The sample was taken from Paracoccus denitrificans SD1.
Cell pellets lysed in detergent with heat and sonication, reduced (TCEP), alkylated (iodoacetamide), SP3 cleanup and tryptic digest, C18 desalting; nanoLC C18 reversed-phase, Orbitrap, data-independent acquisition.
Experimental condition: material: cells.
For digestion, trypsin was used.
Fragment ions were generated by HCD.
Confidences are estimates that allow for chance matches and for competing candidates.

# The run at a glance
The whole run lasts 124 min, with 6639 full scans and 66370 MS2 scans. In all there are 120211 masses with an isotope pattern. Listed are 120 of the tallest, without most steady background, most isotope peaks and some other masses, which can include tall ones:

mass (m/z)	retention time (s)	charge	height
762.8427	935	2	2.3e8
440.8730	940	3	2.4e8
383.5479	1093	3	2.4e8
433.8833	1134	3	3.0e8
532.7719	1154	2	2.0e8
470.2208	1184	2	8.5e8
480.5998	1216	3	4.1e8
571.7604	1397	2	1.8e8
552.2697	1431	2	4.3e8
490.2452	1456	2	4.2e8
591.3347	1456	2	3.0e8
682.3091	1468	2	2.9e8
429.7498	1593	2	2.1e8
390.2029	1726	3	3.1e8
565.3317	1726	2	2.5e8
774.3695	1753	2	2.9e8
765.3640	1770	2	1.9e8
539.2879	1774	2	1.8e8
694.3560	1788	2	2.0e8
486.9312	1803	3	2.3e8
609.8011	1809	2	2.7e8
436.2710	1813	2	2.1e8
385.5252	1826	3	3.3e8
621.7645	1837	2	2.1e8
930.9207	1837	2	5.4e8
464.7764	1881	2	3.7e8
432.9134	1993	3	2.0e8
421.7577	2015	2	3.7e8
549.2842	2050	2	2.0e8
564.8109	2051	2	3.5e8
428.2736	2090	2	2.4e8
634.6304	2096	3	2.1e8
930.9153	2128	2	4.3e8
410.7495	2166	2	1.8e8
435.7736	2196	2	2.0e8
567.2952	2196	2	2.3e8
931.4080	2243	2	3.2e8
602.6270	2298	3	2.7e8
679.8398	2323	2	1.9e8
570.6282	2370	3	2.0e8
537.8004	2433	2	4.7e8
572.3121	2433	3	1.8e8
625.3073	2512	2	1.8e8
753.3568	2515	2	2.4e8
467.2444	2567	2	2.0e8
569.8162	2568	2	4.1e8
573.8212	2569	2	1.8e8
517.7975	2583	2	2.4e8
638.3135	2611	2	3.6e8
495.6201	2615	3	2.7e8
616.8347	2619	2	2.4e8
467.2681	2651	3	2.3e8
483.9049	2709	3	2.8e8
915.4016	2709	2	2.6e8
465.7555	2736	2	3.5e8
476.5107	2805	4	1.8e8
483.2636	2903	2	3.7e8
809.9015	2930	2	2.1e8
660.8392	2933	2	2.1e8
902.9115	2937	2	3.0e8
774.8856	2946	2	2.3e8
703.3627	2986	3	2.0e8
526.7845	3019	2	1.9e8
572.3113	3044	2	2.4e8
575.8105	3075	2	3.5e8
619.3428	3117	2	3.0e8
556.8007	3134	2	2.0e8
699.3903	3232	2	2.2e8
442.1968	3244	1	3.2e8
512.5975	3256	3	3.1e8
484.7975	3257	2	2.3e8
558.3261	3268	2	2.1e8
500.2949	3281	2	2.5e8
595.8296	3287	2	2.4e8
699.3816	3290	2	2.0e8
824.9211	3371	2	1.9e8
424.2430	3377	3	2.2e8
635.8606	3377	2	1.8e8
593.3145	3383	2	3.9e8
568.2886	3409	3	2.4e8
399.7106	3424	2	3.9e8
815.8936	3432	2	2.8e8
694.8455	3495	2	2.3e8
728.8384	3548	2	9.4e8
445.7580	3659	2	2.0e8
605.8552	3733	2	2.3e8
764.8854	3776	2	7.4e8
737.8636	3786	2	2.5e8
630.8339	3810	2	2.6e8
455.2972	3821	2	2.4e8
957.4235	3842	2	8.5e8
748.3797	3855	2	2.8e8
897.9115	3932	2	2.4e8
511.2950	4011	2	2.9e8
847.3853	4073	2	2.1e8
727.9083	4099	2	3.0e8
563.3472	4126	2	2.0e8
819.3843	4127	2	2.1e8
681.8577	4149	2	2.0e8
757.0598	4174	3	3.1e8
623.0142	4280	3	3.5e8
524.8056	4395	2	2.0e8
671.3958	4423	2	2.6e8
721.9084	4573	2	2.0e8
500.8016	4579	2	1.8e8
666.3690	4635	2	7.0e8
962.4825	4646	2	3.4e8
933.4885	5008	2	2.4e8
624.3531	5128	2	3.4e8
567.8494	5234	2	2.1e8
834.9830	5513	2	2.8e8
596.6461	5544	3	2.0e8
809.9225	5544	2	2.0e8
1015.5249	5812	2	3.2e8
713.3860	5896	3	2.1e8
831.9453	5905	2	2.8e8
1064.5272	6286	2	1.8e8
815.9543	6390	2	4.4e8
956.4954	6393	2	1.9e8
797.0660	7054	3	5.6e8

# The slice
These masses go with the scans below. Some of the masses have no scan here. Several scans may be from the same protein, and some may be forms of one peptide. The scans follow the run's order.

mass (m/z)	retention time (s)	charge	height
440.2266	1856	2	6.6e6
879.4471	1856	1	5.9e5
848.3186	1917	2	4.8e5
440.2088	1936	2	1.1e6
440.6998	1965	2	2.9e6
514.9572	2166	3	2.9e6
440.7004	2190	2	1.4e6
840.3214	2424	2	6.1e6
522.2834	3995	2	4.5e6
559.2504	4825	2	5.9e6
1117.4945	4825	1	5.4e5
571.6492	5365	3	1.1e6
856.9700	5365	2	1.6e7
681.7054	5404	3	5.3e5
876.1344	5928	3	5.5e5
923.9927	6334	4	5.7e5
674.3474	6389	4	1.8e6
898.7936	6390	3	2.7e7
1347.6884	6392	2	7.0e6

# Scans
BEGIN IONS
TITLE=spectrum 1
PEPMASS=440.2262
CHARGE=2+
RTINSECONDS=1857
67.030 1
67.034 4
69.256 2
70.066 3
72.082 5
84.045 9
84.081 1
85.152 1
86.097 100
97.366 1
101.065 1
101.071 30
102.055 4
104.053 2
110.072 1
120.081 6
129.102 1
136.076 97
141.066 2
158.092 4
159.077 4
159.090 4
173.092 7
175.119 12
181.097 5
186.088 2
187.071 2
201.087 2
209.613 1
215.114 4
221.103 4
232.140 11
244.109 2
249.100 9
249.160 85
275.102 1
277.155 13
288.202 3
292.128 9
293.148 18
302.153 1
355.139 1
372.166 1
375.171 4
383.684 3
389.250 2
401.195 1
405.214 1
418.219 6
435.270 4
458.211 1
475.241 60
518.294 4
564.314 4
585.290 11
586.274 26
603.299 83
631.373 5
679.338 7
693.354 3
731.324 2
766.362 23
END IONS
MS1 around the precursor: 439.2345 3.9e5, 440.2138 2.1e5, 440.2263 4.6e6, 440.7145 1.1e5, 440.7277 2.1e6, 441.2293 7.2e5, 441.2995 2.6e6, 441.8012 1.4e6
Rank 1: LYQGWGR (prob. 0.99)
Explained peaks: imm(Q-17) = 84.045 | imm(L/I) = 86.097 | imm(Q) = 101.071 | imm(Y) = 136.076 | y1-17 = 158.092 | imm(W) = 159.090 | y1 = 175.119 | QG internal = 186.088 | y2-17 = 215.114 | y2 = 232.140 | GW internal = 244.109 | a2 = 249.160 | b2 = 277.155 | YQ internal = 292.128 | y5(2+) = 302.153 | QGW internal = 372.166 | y6-17(2+) = 375.171 | y6(2+) = 383.684 | y3-17 = 401.195 | b3 = 405.214 | y3 = 418.219 | y4-17 = 458.211 | y4 = 475.241 | y5-17 = 586.274 | y5 = 603.299 | y6 = 766.362

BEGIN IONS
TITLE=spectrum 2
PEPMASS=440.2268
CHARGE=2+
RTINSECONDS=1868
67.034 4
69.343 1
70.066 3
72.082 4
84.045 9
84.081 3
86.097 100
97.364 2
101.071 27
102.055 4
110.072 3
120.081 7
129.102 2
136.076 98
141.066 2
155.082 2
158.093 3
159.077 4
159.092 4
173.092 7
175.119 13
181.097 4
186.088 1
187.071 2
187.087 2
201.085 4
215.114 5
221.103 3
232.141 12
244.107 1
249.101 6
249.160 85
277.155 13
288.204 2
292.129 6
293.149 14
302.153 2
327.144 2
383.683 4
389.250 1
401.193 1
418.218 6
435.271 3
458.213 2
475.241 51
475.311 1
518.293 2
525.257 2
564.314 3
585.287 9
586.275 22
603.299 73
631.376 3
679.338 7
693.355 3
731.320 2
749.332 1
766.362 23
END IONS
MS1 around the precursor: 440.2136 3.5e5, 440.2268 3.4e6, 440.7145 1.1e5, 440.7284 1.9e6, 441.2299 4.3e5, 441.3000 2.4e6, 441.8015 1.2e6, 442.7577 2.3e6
Same precursor as scan 1 and at about the same time. The peaks in common include that scan's y1, y2, y3, y4, y5, y5(2+), y6 and y6(2+).
Rank 1: LYQGWGR (prob. 0.99)
Explained peaks: imm(Q-17) = 84.045 | imm(L/I) = 86.097 | imm(Q) = 101.071 | imm(Y) = 136.076 | y1-17 = 158.093 | imm(W) = 159.092 | y1 = 175.119 | QG internal = 186.088 | y2-17 = 215.114 | y2 = 232.141 | GW internal = 244.107 | a2 = 249.160 | b2 = 277.155 | YQ internal = 292.129 | y5(2+) = 302.153 | y6(2+) = 383.683 | y3-17 = 401.193 | y3 = 418.218 | y4-17 = 458.213 | y4 = 475.241 | y5-17 = 586.275 | y5 = 603.299 | y6-17 = 749.332 | y6 = 766.362

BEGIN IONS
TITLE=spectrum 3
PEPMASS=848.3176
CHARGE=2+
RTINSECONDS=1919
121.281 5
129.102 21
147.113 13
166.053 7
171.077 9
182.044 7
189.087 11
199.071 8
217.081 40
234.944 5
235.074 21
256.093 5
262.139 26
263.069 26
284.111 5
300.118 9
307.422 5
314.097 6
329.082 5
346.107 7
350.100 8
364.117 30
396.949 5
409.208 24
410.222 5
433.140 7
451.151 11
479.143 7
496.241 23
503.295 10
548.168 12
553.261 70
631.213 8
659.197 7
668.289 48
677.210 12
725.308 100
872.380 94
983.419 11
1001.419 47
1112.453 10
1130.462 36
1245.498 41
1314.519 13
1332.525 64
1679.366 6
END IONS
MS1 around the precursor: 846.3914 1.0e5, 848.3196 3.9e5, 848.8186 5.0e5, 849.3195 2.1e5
Rank 1: TDM(ox)SDEEFGN(deam)GSFDK (prob. 0.98)
Explained peaks: y1-18 = 129.102 | y1 = 147.113 | a2 = 189.087 | b2-18 = 199.071 | b2 = 217.081 | M(ox)S internal = 235.074 | y2 = 262.139 | DM(ox) internal = 263.069 | b3-64 = 300.118 | b3-18 = 346.107 | DM(ox)S internal = 350.100 | b3 = 364.117 | y3 = 409.208 | b4-18 = 433.140 | b4 = 451.151 | M(ox)SDE internal = 479.143 | y4 = 496.241 | b5-18 = 548.168 | y5 = 553.261 | y6 = 668.289 | b6-18 = 677.210 | y7 = 725.308 | y8 = 872.380 | y9-18 = 983.419 | y9 = 1001.419 | y10-18 = 1112.453 | y10 = 1130.462 | y11 = 1245.498 | y12-18 = 1314.519 | y12 = 1332.525

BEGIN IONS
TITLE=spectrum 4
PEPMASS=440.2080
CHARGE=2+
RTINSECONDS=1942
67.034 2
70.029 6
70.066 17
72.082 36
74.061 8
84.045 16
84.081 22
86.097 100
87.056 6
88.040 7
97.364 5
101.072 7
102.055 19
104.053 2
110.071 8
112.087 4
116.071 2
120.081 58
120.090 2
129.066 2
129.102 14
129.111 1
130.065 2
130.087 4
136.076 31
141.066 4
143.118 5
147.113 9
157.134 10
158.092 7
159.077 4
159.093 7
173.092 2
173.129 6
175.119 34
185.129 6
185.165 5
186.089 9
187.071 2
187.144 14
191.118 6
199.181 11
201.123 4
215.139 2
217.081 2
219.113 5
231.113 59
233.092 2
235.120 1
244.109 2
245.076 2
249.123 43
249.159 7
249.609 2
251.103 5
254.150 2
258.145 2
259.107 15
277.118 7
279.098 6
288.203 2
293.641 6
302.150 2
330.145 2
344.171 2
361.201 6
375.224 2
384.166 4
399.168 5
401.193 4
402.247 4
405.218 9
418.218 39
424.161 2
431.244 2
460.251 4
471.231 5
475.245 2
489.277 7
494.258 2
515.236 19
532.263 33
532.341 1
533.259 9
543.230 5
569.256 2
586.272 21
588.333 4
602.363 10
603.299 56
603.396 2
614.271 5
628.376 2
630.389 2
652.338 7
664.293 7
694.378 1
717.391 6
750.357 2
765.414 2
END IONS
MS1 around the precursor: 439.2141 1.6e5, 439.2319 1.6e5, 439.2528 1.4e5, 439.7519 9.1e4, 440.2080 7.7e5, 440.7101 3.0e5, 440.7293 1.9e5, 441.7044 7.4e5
Rank 1: EFANGWR (prob. 0.99)
Explained peaks: imm(E-18) = 84.045 | imm(N) = 87.056 | a1 = 102.055 | imm(R-17) = 112.087 | imm(F) = 120.081 | y1-17 = 158.092 | imm(W) = 159.093 | y1 = 175.119 | a2 = 249.123 | b2-18 = 259.107 | b2 = 277.118 | y5-17(2+) = 293.641 | y5(2+) = 302.150 | b3-18 = 330.145 | y2-17 = 344.171 | y2 = 361.201 | y3-17 = 401.193 | y3 = 418.218 | y4-17 = 515.236 | y4 = 532.263 | y5-17 = 586.272 | y5 = 603.299 | y6 = 750.357
Likely co-fragmented peptide: YDLSAVGR (2+), giving b2 = 279.098 | y4 = 402.247 | y5 = 489.277 | y6 = 602.363 | y7 = 717.391

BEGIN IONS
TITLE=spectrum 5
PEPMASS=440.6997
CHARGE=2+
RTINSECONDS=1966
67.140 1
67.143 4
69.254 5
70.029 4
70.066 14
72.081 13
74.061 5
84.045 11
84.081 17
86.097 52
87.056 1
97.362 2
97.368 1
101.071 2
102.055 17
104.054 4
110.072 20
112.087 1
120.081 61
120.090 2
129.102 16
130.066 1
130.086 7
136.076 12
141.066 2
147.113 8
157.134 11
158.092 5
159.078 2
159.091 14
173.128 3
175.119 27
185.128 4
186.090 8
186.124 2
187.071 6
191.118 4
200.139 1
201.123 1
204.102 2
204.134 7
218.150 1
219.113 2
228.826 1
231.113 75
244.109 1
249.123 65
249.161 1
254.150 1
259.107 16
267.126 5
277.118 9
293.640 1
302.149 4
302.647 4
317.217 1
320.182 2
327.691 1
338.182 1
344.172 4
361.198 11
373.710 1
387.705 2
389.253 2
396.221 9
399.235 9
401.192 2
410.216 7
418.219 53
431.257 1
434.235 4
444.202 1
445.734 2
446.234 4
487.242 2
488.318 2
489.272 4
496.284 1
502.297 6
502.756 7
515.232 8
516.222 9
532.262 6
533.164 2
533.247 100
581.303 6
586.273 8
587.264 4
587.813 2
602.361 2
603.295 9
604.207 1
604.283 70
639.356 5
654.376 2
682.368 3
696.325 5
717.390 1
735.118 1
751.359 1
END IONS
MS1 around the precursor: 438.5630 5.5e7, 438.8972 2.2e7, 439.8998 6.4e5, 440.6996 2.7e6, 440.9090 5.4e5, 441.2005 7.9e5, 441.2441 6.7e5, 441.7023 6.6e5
Relative to scan 4, this peptide measures about 0.98 Da heavier. Shared peaks include that scan's b2, y1, y2 and y3. Moved by the same mass, divided by the ion's charge: scan 4's y4 to 533.247, y5 to 604.283, y5(2+) to 302.647.
Rank 1: EFAN(deam)GWR (prob. 0.99)
Explained peaks: imm(E-18) = 84.045 | a1 = 102.055 | imm(R-17) = 112.087 | imm(F) = 120.081 | y1-17 = 158.092 | AN(deam)-28 internal = 159.078 | imm(W) = 159.091 | y1 = 175.119 | AN(deam) internal = 187.071 | FA-28 internal = 191.118 | FA internal = 219.113 | GW internal = 244.109 | a2 = 249.123 | b2-18 = 259.107 | y4(2+) = 267.126 | b2 = 277.118 | y5(2+) = 302.647 | y2-17 = 344.172 | y2 = 361.198 | y3-17 = 401.192 | y3 = 418.219 | y4-18 = 515.232 | y4-17 = 516.222 | y4 = 533.247 | y5 = 604.283 | y6 = 751.359

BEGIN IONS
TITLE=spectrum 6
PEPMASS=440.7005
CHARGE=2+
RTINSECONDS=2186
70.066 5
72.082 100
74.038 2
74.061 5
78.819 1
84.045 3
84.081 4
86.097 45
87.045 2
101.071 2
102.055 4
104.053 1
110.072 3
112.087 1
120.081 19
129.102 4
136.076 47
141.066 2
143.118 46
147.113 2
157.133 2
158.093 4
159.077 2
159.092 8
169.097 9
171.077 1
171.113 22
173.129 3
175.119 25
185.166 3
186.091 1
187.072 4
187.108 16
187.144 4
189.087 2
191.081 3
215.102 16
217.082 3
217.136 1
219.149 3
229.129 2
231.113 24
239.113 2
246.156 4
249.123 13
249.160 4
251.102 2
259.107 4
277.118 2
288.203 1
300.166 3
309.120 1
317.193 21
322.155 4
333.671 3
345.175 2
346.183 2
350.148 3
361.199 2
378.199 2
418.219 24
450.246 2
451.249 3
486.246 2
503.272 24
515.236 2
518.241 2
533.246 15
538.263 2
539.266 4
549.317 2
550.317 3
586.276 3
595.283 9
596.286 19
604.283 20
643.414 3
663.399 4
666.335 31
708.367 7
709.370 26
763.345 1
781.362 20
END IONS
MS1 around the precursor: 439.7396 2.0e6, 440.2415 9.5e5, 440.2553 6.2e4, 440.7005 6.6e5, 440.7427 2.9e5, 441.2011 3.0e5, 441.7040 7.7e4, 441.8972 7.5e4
The same precursor as scan 5, but 4 min later. Recurring here: that scan's b2, y1, y2, y3, y4 and y5.
Rank 1: EFAN(deam)GWR (prob. 0.99)
Explained peaks: imm(E-18) = 84.045 | a1 = 102.055 | imm(R-17) = 112.087 | imm(F) = 120.081 | y1-17 = 158.093 | imm(W) = 159.092 | y1 = 175.119 | a2 = 249.123 | b2-18 = 259.107 | b2 = 277.118 | y2 = 361.199 | y3 = 418.219 | y4-18 = 515.236 | y4 = 533.246 | y5 = 604.283

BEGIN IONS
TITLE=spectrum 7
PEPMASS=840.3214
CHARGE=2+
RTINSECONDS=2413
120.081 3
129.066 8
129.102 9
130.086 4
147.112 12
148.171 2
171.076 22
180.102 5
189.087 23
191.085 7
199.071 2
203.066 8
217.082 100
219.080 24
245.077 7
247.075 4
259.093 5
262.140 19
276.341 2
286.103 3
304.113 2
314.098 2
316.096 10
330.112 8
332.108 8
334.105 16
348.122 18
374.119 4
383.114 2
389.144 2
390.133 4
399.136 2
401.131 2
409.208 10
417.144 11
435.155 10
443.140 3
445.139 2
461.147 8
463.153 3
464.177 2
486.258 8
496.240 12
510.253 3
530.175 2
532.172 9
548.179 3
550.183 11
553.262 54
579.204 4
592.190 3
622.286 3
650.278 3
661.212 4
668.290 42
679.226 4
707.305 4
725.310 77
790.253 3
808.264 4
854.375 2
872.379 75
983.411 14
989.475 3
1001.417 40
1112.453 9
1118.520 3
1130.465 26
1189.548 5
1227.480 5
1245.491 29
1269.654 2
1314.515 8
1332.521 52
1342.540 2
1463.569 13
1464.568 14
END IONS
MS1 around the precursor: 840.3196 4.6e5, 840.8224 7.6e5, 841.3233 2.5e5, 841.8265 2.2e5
Against scan 3, this peptide measures about 15.99 Da lighter. The peaks in common include that scan's y5, y6, y7, y8, y9, y10, y11 and y12. Moved by the same mass: that scan's b3 to 348.122, b4 to 435.155.
Rank 1: TDMSDEEFGN(deam)GSFDK (prob. 0.98)
Explained peaks: imm(F) = 120.081 | y1-18 = 129.102 | y1-17 = 130.086 | y1 = 147.112 | a2 = 189.087 | MS-28 internal = 191.085 | b2-18 = 199.071 | SD internal = 203.066 | b2 = 217.082 | MS internal = 219.080 | DE internal = 245.077 | DM internal = 247.075 | EE internal = 259.093 | y2 = 262.140 | SDE-18 internal = 314.098 | DMS-18 internal = 316.096 | b3-18 = 330.112 | SDE internal = 332.108 | DMS internal = 334.105 | b3 = 348.122 | DEE internal = 374.119 | y3 = 409.208 | b4-18 = 417.144 | b4 = 435.155 | MSDE internal = 463.153 | y4 = 496.240 | b5-18 = 532.172 | b5 = 550.183 | y5 = 553.262 | y6-18 = 650.278 | b6-18 = 661.212 | y6 = 668.290 | b6 = 679.226 | y7-18 = 707.305 | y7 = 725.310 | b7-18 = 790.253 | b7 = 808.264 | y8-18 = 854.375 | y8 = 872.379 | y9-18 = 983.411 | y9 = 1001.417 | y10-18 = 1112.453 | y10 = 1130.465 | y11-18 = 1227.480 | y11 = 1245.491 | y12-18 = 1314.515 | y12 = 1332.521 | y13 = 1463.569 | y13 iso1 = 1464.568

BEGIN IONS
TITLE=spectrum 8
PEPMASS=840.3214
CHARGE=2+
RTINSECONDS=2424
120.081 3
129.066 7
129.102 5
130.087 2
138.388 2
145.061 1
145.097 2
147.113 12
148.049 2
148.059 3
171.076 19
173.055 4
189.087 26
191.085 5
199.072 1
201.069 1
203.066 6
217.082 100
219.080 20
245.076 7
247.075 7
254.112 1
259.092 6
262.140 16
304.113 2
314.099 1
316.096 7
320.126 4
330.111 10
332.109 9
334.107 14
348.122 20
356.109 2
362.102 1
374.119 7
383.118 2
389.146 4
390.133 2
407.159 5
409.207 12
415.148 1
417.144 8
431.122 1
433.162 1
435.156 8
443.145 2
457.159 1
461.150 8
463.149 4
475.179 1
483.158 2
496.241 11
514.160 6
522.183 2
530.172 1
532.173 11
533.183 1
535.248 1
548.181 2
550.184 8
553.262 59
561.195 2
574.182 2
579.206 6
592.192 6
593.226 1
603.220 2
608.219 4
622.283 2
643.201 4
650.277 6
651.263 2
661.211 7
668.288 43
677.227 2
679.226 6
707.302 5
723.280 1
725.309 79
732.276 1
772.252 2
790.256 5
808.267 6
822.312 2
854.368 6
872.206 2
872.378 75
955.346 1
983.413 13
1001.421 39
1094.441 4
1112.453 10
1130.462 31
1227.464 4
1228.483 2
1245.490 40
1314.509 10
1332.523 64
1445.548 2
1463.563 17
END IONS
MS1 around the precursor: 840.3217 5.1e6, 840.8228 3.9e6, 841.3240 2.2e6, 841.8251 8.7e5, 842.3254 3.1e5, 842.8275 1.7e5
Same precursor as scan 7 and at about the same time. Shared peaks include scan 7's y6, y7, y8, y9, y10, y11, y12 and y13.
Rank 1: TDMSDEEFGN(deam)GSFDK (prob. 0.99)
Explained peaks: imm(F) = 120.081 | y1-18 = 129.102 | y1-17 = 130.087 | GS internal = 145.061 | y1 = 147.113 | GN(deam) internal = 173.055 | a2 = 189.087 | MS-28 internal = 191.085 | b2-18 = 199.072 | MS-18 internal = 201.069 | SD internal = 203.066 | b2 = 217.082 | MS internal = 219.080 | DE internal = 245.076 | DM internal = 247.075 | EE internal = 259.092 | y2 = 262.140 | SDE-18 internal = 314.099 | DMS-18 internal = 316.096 | a3 = 320.126 | b3-18 = 330.111 | SDE internal = 332.109 | DMS internal = 334.107 | b3 = 348.122 | DEE-18 internal = 356.109 | DEE internal = 374.119 | a4 = 407.159 | y3 = 409.207 | b4-18 = 417.144 | b4 = 435.156 | SDEE internal = 461.150 | MSDE internal = 463.149 | y4 = 496.241 | a5 = 522.183 | b5-18 = 532.173 | y5-18 = 535.248 | b5 = 550.184 | y5 = 553.262 | y6-18 = 650.277 | y6-17 = 651.263 | b6-18 = 661.211 | y6 = 668.288 | b6 = 679.226 | y7-18 = 707.302 | y13-18(2+) = 723.280 | y7 = 725.309 | b7-18 = 790.256 | b7 = 808.267 | y8-18 = 854.368 | y8 = 872.378 | y9-18 = 983.413 | y9 = 1001.421 | y10-18 = 1112.453 | y10 = 1130.462 | y11 = 1245.490 | y12-18 = 1314.509 | y12 = 1332.523 | y13-18 = 1445.548 | y13 = 1463.563

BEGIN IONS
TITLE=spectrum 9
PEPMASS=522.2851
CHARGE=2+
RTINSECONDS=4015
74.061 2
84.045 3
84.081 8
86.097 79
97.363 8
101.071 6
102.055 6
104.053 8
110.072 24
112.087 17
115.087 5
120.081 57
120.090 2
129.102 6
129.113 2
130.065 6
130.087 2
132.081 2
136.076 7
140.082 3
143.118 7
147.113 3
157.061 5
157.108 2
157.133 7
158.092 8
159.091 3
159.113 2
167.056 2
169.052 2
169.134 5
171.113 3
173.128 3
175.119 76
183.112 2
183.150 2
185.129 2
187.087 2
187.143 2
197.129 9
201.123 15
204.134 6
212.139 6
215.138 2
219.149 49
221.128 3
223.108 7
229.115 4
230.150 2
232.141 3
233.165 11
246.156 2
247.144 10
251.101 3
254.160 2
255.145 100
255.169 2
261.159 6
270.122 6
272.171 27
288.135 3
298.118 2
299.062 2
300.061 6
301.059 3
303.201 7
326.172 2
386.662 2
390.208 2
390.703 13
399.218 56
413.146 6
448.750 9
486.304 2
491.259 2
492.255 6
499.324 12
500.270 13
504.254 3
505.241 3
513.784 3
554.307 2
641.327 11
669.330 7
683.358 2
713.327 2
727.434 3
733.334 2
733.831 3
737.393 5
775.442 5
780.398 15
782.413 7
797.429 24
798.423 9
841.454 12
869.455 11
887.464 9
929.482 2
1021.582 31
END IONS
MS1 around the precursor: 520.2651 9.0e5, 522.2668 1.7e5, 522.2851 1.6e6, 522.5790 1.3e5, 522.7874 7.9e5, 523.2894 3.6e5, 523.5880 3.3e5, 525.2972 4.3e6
Rank 1: no confident match

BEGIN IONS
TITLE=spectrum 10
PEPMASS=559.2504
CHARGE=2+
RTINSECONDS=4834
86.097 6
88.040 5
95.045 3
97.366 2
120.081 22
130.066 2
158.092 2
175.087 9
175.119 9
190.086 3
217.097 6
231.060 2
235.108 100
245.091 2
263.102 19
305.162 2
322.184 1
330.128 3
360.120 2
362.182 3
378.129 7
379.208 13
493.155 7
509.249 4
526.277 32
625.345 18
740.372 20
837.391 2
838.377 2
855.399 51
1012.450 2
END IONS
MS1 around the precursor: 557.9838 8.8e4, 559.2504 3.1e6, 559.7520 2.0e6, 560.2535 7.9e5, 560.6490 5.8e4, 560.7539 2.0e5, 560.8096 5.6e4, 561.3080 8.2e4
Rank 1: DFDDVFGFR (prob. 0.99)
Explained peaks: a1 = 88.040 | imm(F) = 120.081 | y1-17 = 158.092 | y1 = 175.119 | DD internal = 231.060 | a2 = 235.108 | b2-18 = 245.091 | b2 = 263.102 | y2-17 = 305.162 | y2 = 322.184 | DDV internal = 330.128 | b3-18 = 360.120 | y3-17 = 362.182 | b3 = 378.129 | y3 = 379.208 | b4 = 493.155 | y4-17 = 509.249 | y4 = 526.277 | y5 = 625.345 | y6 = 740.372 | y7-18 = 837.391 | y7-17 = 838.377 | y7 = 855.399

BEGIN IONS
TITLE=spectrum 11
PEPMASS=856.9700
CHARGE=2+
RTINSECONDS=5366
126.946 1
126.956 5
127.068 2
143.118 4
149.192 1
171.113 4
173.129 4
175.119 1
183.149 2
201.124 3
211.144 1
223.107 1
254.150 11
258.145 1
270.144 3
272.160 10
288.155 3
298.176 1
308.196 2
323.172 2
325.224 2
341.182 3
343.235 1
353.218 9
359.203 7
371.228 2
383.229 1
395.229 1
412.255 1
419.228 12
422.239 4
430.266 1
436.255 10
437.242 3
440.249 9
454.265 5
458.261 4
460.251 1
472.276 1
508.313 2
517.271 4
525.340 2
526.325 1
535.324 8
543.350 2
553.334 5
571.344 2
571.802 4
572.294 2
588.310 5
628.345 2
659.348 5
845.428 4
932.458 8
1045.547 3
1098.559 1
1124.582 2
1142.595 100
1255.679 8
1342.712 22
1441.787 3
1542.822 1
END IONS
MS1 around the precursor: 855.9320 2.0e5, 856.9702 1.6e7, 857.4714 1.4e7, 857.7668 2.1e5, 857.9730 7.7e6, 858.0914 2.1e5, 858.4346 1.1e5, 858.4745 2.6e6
Rank 1: GITVSLPISWAAGTPSR (prob. 0.99)
Explained peaks: a2 = 143.118 | b2 = 171.113 | TV-28 internal = 173.129 | y1 = 175.119 | LP-28 internal = 183.149 | TV internal = 201.124 | LP internal = 211.144 | b3-18 = 254.150 | TVS-18 internal = 270.144 | b3 = 272.160 | TVS internal = 288.155 | SLP internal = 298.176 | a4 = 343.235 | b4-18 = 353.218 | y3 = 359.203 | b4 = 371.228 | a5 = 430.266 | b5-18 = 440.249 | b5 = 458.261 | y4 = 460.251 | y5 = 517.271 | a6 = 543.350 | b6-18 = 553.334 | b6 = 571.344 | y11(2+) = 571.802 | y6 = 588.310 | y12(2+) = 628.345 | y7 = 659.348 | y8 = 845.428 | y9 = 932.458 | y10 = 1045.547 | y11-18 = 1124.582 | y11 = 1142.595 | y12 = 1255.679 | y13 = 1342.712 | y14 = 1441.787 | y15 = 1542.822

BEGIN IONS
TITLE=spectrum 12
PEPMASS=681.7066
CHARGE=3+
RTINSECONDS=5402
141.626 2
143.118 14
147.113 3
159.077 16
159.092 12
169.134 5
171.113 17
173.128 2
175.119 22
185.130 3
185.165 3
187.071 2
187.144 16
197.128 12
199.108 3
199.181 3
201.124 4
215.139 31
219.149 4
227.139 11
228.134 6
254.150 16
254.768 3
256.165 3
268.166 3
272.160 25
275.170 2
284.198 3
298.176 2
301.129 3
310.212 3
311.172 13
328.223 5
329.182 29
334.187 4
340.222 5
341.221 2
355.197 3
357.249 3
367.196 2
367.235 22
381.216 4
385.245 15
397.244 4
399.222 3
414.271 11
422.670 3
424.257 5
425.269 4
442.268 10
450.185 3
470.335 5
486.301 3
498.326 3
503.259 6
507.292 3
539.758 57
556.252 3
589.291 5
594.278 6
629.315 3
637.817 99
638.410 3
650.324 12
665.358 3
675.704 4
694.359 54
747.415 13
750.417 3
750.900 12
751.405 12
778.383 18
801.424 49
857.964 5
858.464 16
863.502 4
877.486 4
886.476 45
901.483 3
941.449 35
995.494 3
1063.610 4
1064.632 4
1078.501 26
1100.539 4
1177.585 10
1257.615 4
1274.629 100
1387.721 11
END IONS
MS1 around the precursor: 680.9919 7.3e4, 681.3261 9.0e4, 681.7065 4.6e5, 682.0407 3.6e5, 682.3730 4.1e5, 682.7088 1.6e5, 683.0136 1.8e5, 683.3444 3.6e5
Rank 1: TGIGLTLLPVHYQFGGVDR (prob. 0.99)
Explained peaks: GI-28 internal = 143.118 | b2 = 159.077 | PV-28 internal = 169.134 | GI internal = 171.113 | y1 = 175.119 | LT-28 internal = 187.144 | PV internal = 197.128 | LT internal = 215.139 | GIG internal = 228.134 | b3-18 = 254.150 | b3 = 272.160 | IGL internal = 284.198 | HY internal = 301.129 | LPV internal = 310.212 | b4-18 = 311.172 | LTL internal = 328.223 | b4 = 329.182 | PVH internal = 334.187 | GIGL internal = 341.221 | IGLT internal = 385.245 | a5 = 414.271 | b5-18 = 424.257 | b5 = 442.268 | y5 = 503.259 | y9(2+) = 539.758 | y10(2+) = 589.291 | y11(2+) = 637.817 | y6 = 650.324 | prec-18(3+) = 675.704 | y12(2+) = 694.359 | y13(2+) = 750.900 | y13(2+) iso1 = 751.405 | y7 = 778.383 | y14(2+) = 801.424 | y15(2+) = 857.964 | b17(2+) = 877.486 | y16(2+) = 886.476 | y8 = 941.449 | y9 = 1078.501 | y10 = 1177.585 | y11-17 = 1257.615 | y11 = 1274.629 | y12 = 1387.721
Likely co-fragmented peptide: TPVTVITGFLGAGK (2+), giving y1 = 147.113 | b2 = 199.108 | y3 = 275.170 | b3 = 298.176 | b4 = 399.222 | y8 = 750.417 | y9 = 863.502 | y11 = 1063.610

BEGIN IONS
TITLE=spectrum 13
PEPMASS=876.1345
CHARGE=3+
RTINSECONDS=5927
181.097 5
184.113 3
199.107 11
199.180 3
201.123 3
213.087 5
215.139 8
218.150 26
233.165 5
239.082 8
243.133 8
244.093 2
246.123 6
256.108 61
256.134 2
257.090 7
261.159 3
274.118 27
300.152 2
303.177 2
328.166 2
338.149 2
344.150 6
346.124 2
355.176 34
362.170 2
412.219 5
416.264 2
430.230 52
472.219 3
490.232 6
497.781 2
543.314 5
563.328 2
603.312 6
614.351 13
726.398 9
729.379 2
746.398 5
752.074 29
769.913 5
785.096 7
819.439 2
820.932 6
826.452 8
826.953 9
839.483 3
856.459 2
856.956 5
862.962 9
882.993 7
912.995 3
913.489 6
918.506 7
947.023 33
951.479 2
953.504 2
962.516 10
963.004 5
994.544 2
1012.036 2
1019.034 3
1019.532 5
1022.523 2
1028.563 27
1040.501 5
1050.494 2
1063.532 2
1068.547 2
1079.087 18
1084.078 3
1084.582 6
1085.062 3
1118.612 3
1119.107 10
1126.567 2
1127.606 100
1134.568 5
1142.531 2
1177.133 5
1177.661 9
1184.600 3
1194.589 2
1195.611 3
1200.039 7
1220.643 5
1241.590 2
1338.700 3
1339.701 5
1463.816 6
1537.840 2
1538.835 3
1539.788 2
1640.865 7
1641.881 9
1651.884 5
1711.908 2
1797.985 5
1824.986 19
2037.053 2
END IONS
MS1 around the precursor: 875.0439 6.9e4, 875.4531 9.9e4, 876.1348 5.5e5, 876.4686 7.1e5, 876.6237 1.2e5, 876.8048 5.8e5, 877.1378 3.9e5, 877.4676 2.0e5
Rank 1: WSVPTYGAINETVRPIIDALPDAK (prob. 0.99)
Explained peaks: PT-18 internal = 181.097 | PT internal = 199.107 | y2-17 = 201.123 | PD internal = 213.087 | y2 = 218.150 | NE internal = 244.093 | a2 = 246.123 | b2-18 = 256.108 | b2 = 274.118 | b3-18 = 355.176 | PTY internal = 362.170 | y4-18 = 412.219 | y4 = 430.230 | PTYGA internal = 490.232 | y5 = 543.314 | PTYGAI internal = 603.312 | y6 = 614.351 | y7 = 729.379 | y21(3+) = 752.074 | y22(3+) = 785.096 | y15(2+) = 826.452 | y15(2+) iso1 = 826.953 | y16(2+) = 882.993 | y17(2+) = 918.506 | y18(2+) = 947.023 | y19(2+) = 1028.563 | y20(2+) = 1079.087 | y21-18(2+) = 1118.612 | y21-17(2+) = 1119.107 | y21(2+) = 1127.606 | y22(2+) = 1177.133 | y23(2+) = 1220.643 | y14 = 1537.840 | y14 iso1 = 1538.835 | y15 = 1651.884

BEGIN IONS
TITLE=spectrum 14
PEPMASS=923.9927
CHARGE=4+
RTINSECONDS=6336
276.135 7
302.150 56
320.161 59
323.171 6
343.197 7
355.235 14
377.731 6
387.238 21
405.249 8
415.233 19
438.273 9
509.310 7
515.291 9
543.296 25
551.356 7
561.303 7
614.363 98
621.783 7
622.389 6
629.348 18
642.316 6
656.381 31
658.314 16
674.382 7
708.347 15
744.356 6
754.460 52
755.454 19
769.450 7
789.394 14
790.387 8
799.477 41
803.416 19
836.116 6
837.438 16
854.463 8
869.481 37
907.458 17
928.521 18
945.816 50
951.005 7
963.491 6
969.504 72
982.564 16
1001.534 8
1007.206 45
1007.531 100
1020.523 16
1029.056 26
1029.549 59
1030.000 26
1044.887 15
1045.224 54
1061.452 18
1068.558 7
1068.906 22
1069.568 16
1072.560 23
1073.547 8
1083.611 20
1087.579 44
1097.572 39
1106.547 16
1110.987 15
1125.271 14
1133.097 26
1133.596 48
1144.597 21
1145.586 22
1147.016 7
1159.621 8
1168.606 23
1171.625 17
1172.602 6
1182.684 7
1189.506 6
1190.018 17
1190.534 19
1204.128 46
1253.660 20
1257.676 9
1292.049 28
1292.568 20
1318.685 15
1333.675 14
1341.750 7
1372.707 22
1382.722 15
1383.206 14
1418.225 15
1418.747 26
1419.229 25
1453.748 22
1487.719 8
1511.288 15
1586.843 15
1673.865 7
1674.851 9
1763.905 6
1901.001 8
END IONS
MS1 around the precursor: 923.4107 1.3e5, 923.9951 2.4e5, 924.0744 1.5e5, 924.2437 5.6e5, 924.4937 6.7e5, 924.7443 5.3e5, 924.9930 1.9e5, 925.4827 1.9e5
Rank 1: FATIGALLAAEEVAAAHGVQVSTLDLDTEGKPATAVR (prob. 0.99)
Explained peaks: b3-18 = 302.150 | b3 = 320.161 | ATIG internal = 343.197 | IGAL internal = 355.235 | b4-18 = 415.233 | y10(2+) = 515.291 | b6-18 = 543.296 | b6 = 561.303 | y6 = 614.363 | y12(2+) = 629.348 | b7-18 = 656.381 | b7 = 674.382 | b8-18 = 769.450 | y8 = 799.477 | y25(3+) = 836.116 | y16(2+) = 837.438 | y9 = 928.521 | y28(3+) = 945.816 | y18(2+) = 951.005 | y29(3+) = 969.504 | b21-18(2+) = 1001.534 | y30(3+) = 1007.206 | y20-17(2+) = 1020.523 | y20(2+) = 1029.056 | y10 = 1029.549 | y31(3+) = 1044.887 | y32(3+) = 1068.558 | y33(3+) = 1087.579 | y21(2+) = 1097.572 | y34(3+) = 1125.271 | y22(2+) = 1133.097 | y22(2+) iso1 = 1133.596 | y11 = 1144.597 | y23-18(2+) = 1159.621 | y23(2+) = 1168.606 | y24(2+) = 1204.128 | y25(2+) = 1253.660 | y12 = 1257.676 | y13 = 1372.707 | y27(2+) = 1382.722 | b28(2+) = 1383.206 | y28(2+) = 1418.225 | y29(2+) = 1453.748 | y15 = 1586.843 | y16 = 1673.865 | b34(2+) = 1674.851 | y18 = 1901.001

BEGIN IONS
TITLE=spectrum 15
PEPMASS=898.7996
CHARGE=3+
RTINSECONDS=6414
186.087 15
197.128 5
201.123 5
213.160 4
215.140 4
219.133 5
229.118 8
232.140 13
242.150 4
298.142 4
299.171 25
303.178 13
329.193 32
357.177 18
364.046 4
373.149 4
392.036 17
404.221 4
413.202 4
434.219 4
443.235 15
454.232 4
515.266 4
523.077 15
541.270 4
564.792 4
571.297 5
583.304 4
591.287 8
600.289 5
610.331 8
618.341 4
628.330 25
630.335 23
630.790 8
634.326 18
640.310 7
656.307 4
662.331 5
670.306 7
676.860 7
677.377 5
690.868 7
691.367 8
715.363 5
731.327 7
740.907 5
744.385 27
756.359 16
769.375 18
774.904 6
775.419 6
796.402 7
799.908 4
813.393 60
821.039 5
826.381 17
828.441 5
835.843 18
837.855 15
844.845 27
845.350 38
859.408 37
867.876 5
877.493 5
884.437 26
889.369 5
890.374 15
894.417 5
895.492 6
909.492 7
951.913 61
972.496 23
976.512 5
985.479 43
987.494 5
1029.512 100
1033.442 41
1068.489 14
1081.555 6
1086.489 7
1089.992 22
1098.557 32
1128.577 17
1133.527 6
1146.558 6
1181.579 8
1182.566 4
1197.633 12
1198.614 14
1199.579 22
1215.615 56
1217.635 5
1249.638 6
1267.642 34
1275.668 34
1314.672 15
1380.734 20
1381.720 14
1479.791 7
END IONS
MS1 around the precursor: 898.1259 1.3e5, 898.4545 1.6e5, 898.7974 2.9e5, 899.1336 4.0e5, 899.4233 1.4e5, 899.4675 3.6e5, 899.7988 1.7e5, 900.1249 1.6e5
Rank 1: ETGAIRPGLWADLVSVGLDNPVMAGR (prob. 0.90)
Explained peaks: y2 = 232.140 | y3 = 303.178 | WAD internal = 373.149 | y4 = 434.219 | b5-18 = 454.232 | y10(2+) = 515.266 | y11(2+) = 564.792 | b6-18 = 610.331 | b6 = 628.330 | y6 = 630.335 | b12(2+) = 634.326 | PGLWAD internal = 640.310 | b13(2+) = 690.868 | b13(2+) iso1 = 691.367 | y7 = 744.385 | b15-18(2+) = 774.904 | b15-17(2+) = 775.419 | y8 = 859.408 | b9-18 = 877.493 | b9 = 895.492 | b18-18(2+) = 909.492 | y9 = 972.496 | y19-18(2+) = 976.512 | y10 = 1029.512 | b21(2+) = 1081.555 | y11 = 1128.577 | y12 = 1215.615 | b12-18 = 1249.638 | b12 = 1267.642 | y13 = 1314.672 | b13 = 1380.734 | b14 = 1479.791
Likely co-fragmented peptide: AGIDPSEVSETILGQVLTAGQGQNPGR (3+), giving b3 = 242.150 | y3 = 329.193 | b4 = 357.177 | y4 = 443.235 | y5 = 571.297 | b7 = 670.306 | b8 = 769.375 | y8 = 813.393 | y9 = 884.437 | y10 = 985.479 | b11 = 1086.489 | y11 = 1098.557 | y12 = 1197.633 | b12 = 1199.579

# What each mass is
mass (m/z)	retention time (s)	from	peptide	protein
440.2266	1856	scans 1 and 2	LYQGWGR	YjbH domain-containing protein (A1B9K4)
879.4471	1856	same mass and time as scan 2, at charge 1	LYQGWGR	YjbH domain-containing protein (A1B9K4)
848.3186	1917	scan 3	TDM(ox)SDEEFGN(deam)GSFDK	YjbH domain-containing protein (A1B9K4)
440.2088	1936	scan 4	EFANGWR	YjbH domain-containing protein (A1B9K4)
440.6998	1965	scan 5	EFAN(deam)GWR	YjbH domain-containing protein (A1B9K4)
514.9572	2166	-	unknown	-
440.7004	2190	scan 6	EFAN(deam)GWR	YjbH domain-containing protein (A1B9K4)
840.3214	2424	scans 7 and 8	TDMSDEEFGN(deam)GSFDK	YjbH domain-containing protein (A1B9K4)
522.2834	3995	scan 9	unknown	-
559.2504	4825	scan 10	DFDDVFGFR	YjbH domain-containing protein (A1B9K4)
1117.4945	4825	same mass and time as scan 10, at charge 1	DFDDVFGFR	YjbH domain-containing protein (A1B9K4)
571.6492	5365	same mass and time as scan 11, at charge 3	GITVSLPISWAAGTPSR	YjbH domain-containing protein (A1B9K4)
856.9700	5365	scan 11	GITVSLPISWAAGTPSR	YjbH domain-containing protein (A1B9K4)
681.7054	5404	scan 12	TGIGLTLLPVHYQFGGVDR	Formiminoglutamate deiminase (A1AZX7)
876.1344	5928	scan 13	WSVPTYGAINETVRPIIDALPDAK	Amino acid/amide ABC transporter substrate-binding protein, HAAT family (A1B9Z2)
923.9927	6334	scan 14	FATIGALLAAEEVAAAHGVQVSTLDLDTEGKPATAVR	Amino acid/amide ABC transporter substrate-binding protein, HAAT family (A1B9Z2)
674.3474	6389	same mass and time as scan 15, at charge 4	ETGAIRPGLWADLVSVGLDNPVMAGR	Formiminoglutamate deiminase (A1AZX7)
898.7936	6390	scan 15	ETGAIRPGLWADLVSVGLDNPVMAGR	Formiminoglutamate deiminase (A1AZX7)
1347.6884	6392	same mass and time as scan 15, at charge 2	ETGAIRPGLWADLVSVGLDNPVMAGR	Formiminoglutamate deiminase (A1AZX7)

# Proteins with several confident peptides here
- Scans 1, 2, 3, 4, 5, 6, 7, 8, 10 and 11: 5 peptides of YjbH domain-containing protein (Pden_4134, A1B9K4). These scans cover residues 591-599, 641-647, 655-686 and 722-728 of its 731 residues.
- Scans 12 and 15: 2 peptides of Formiminoglutamate deiminase (Pden_0709, A1AZX7). These scans cover residues 146-164 and 373-398 of its 453 residues.
- Scans 13 and 14: 2 peptides of Amino acid/amide ABC transporter substrate-binding protein, HAAT family (Pden_4272, A1B9Z2). These scans cover residues 52-88 and 146-169 of its 403 residues.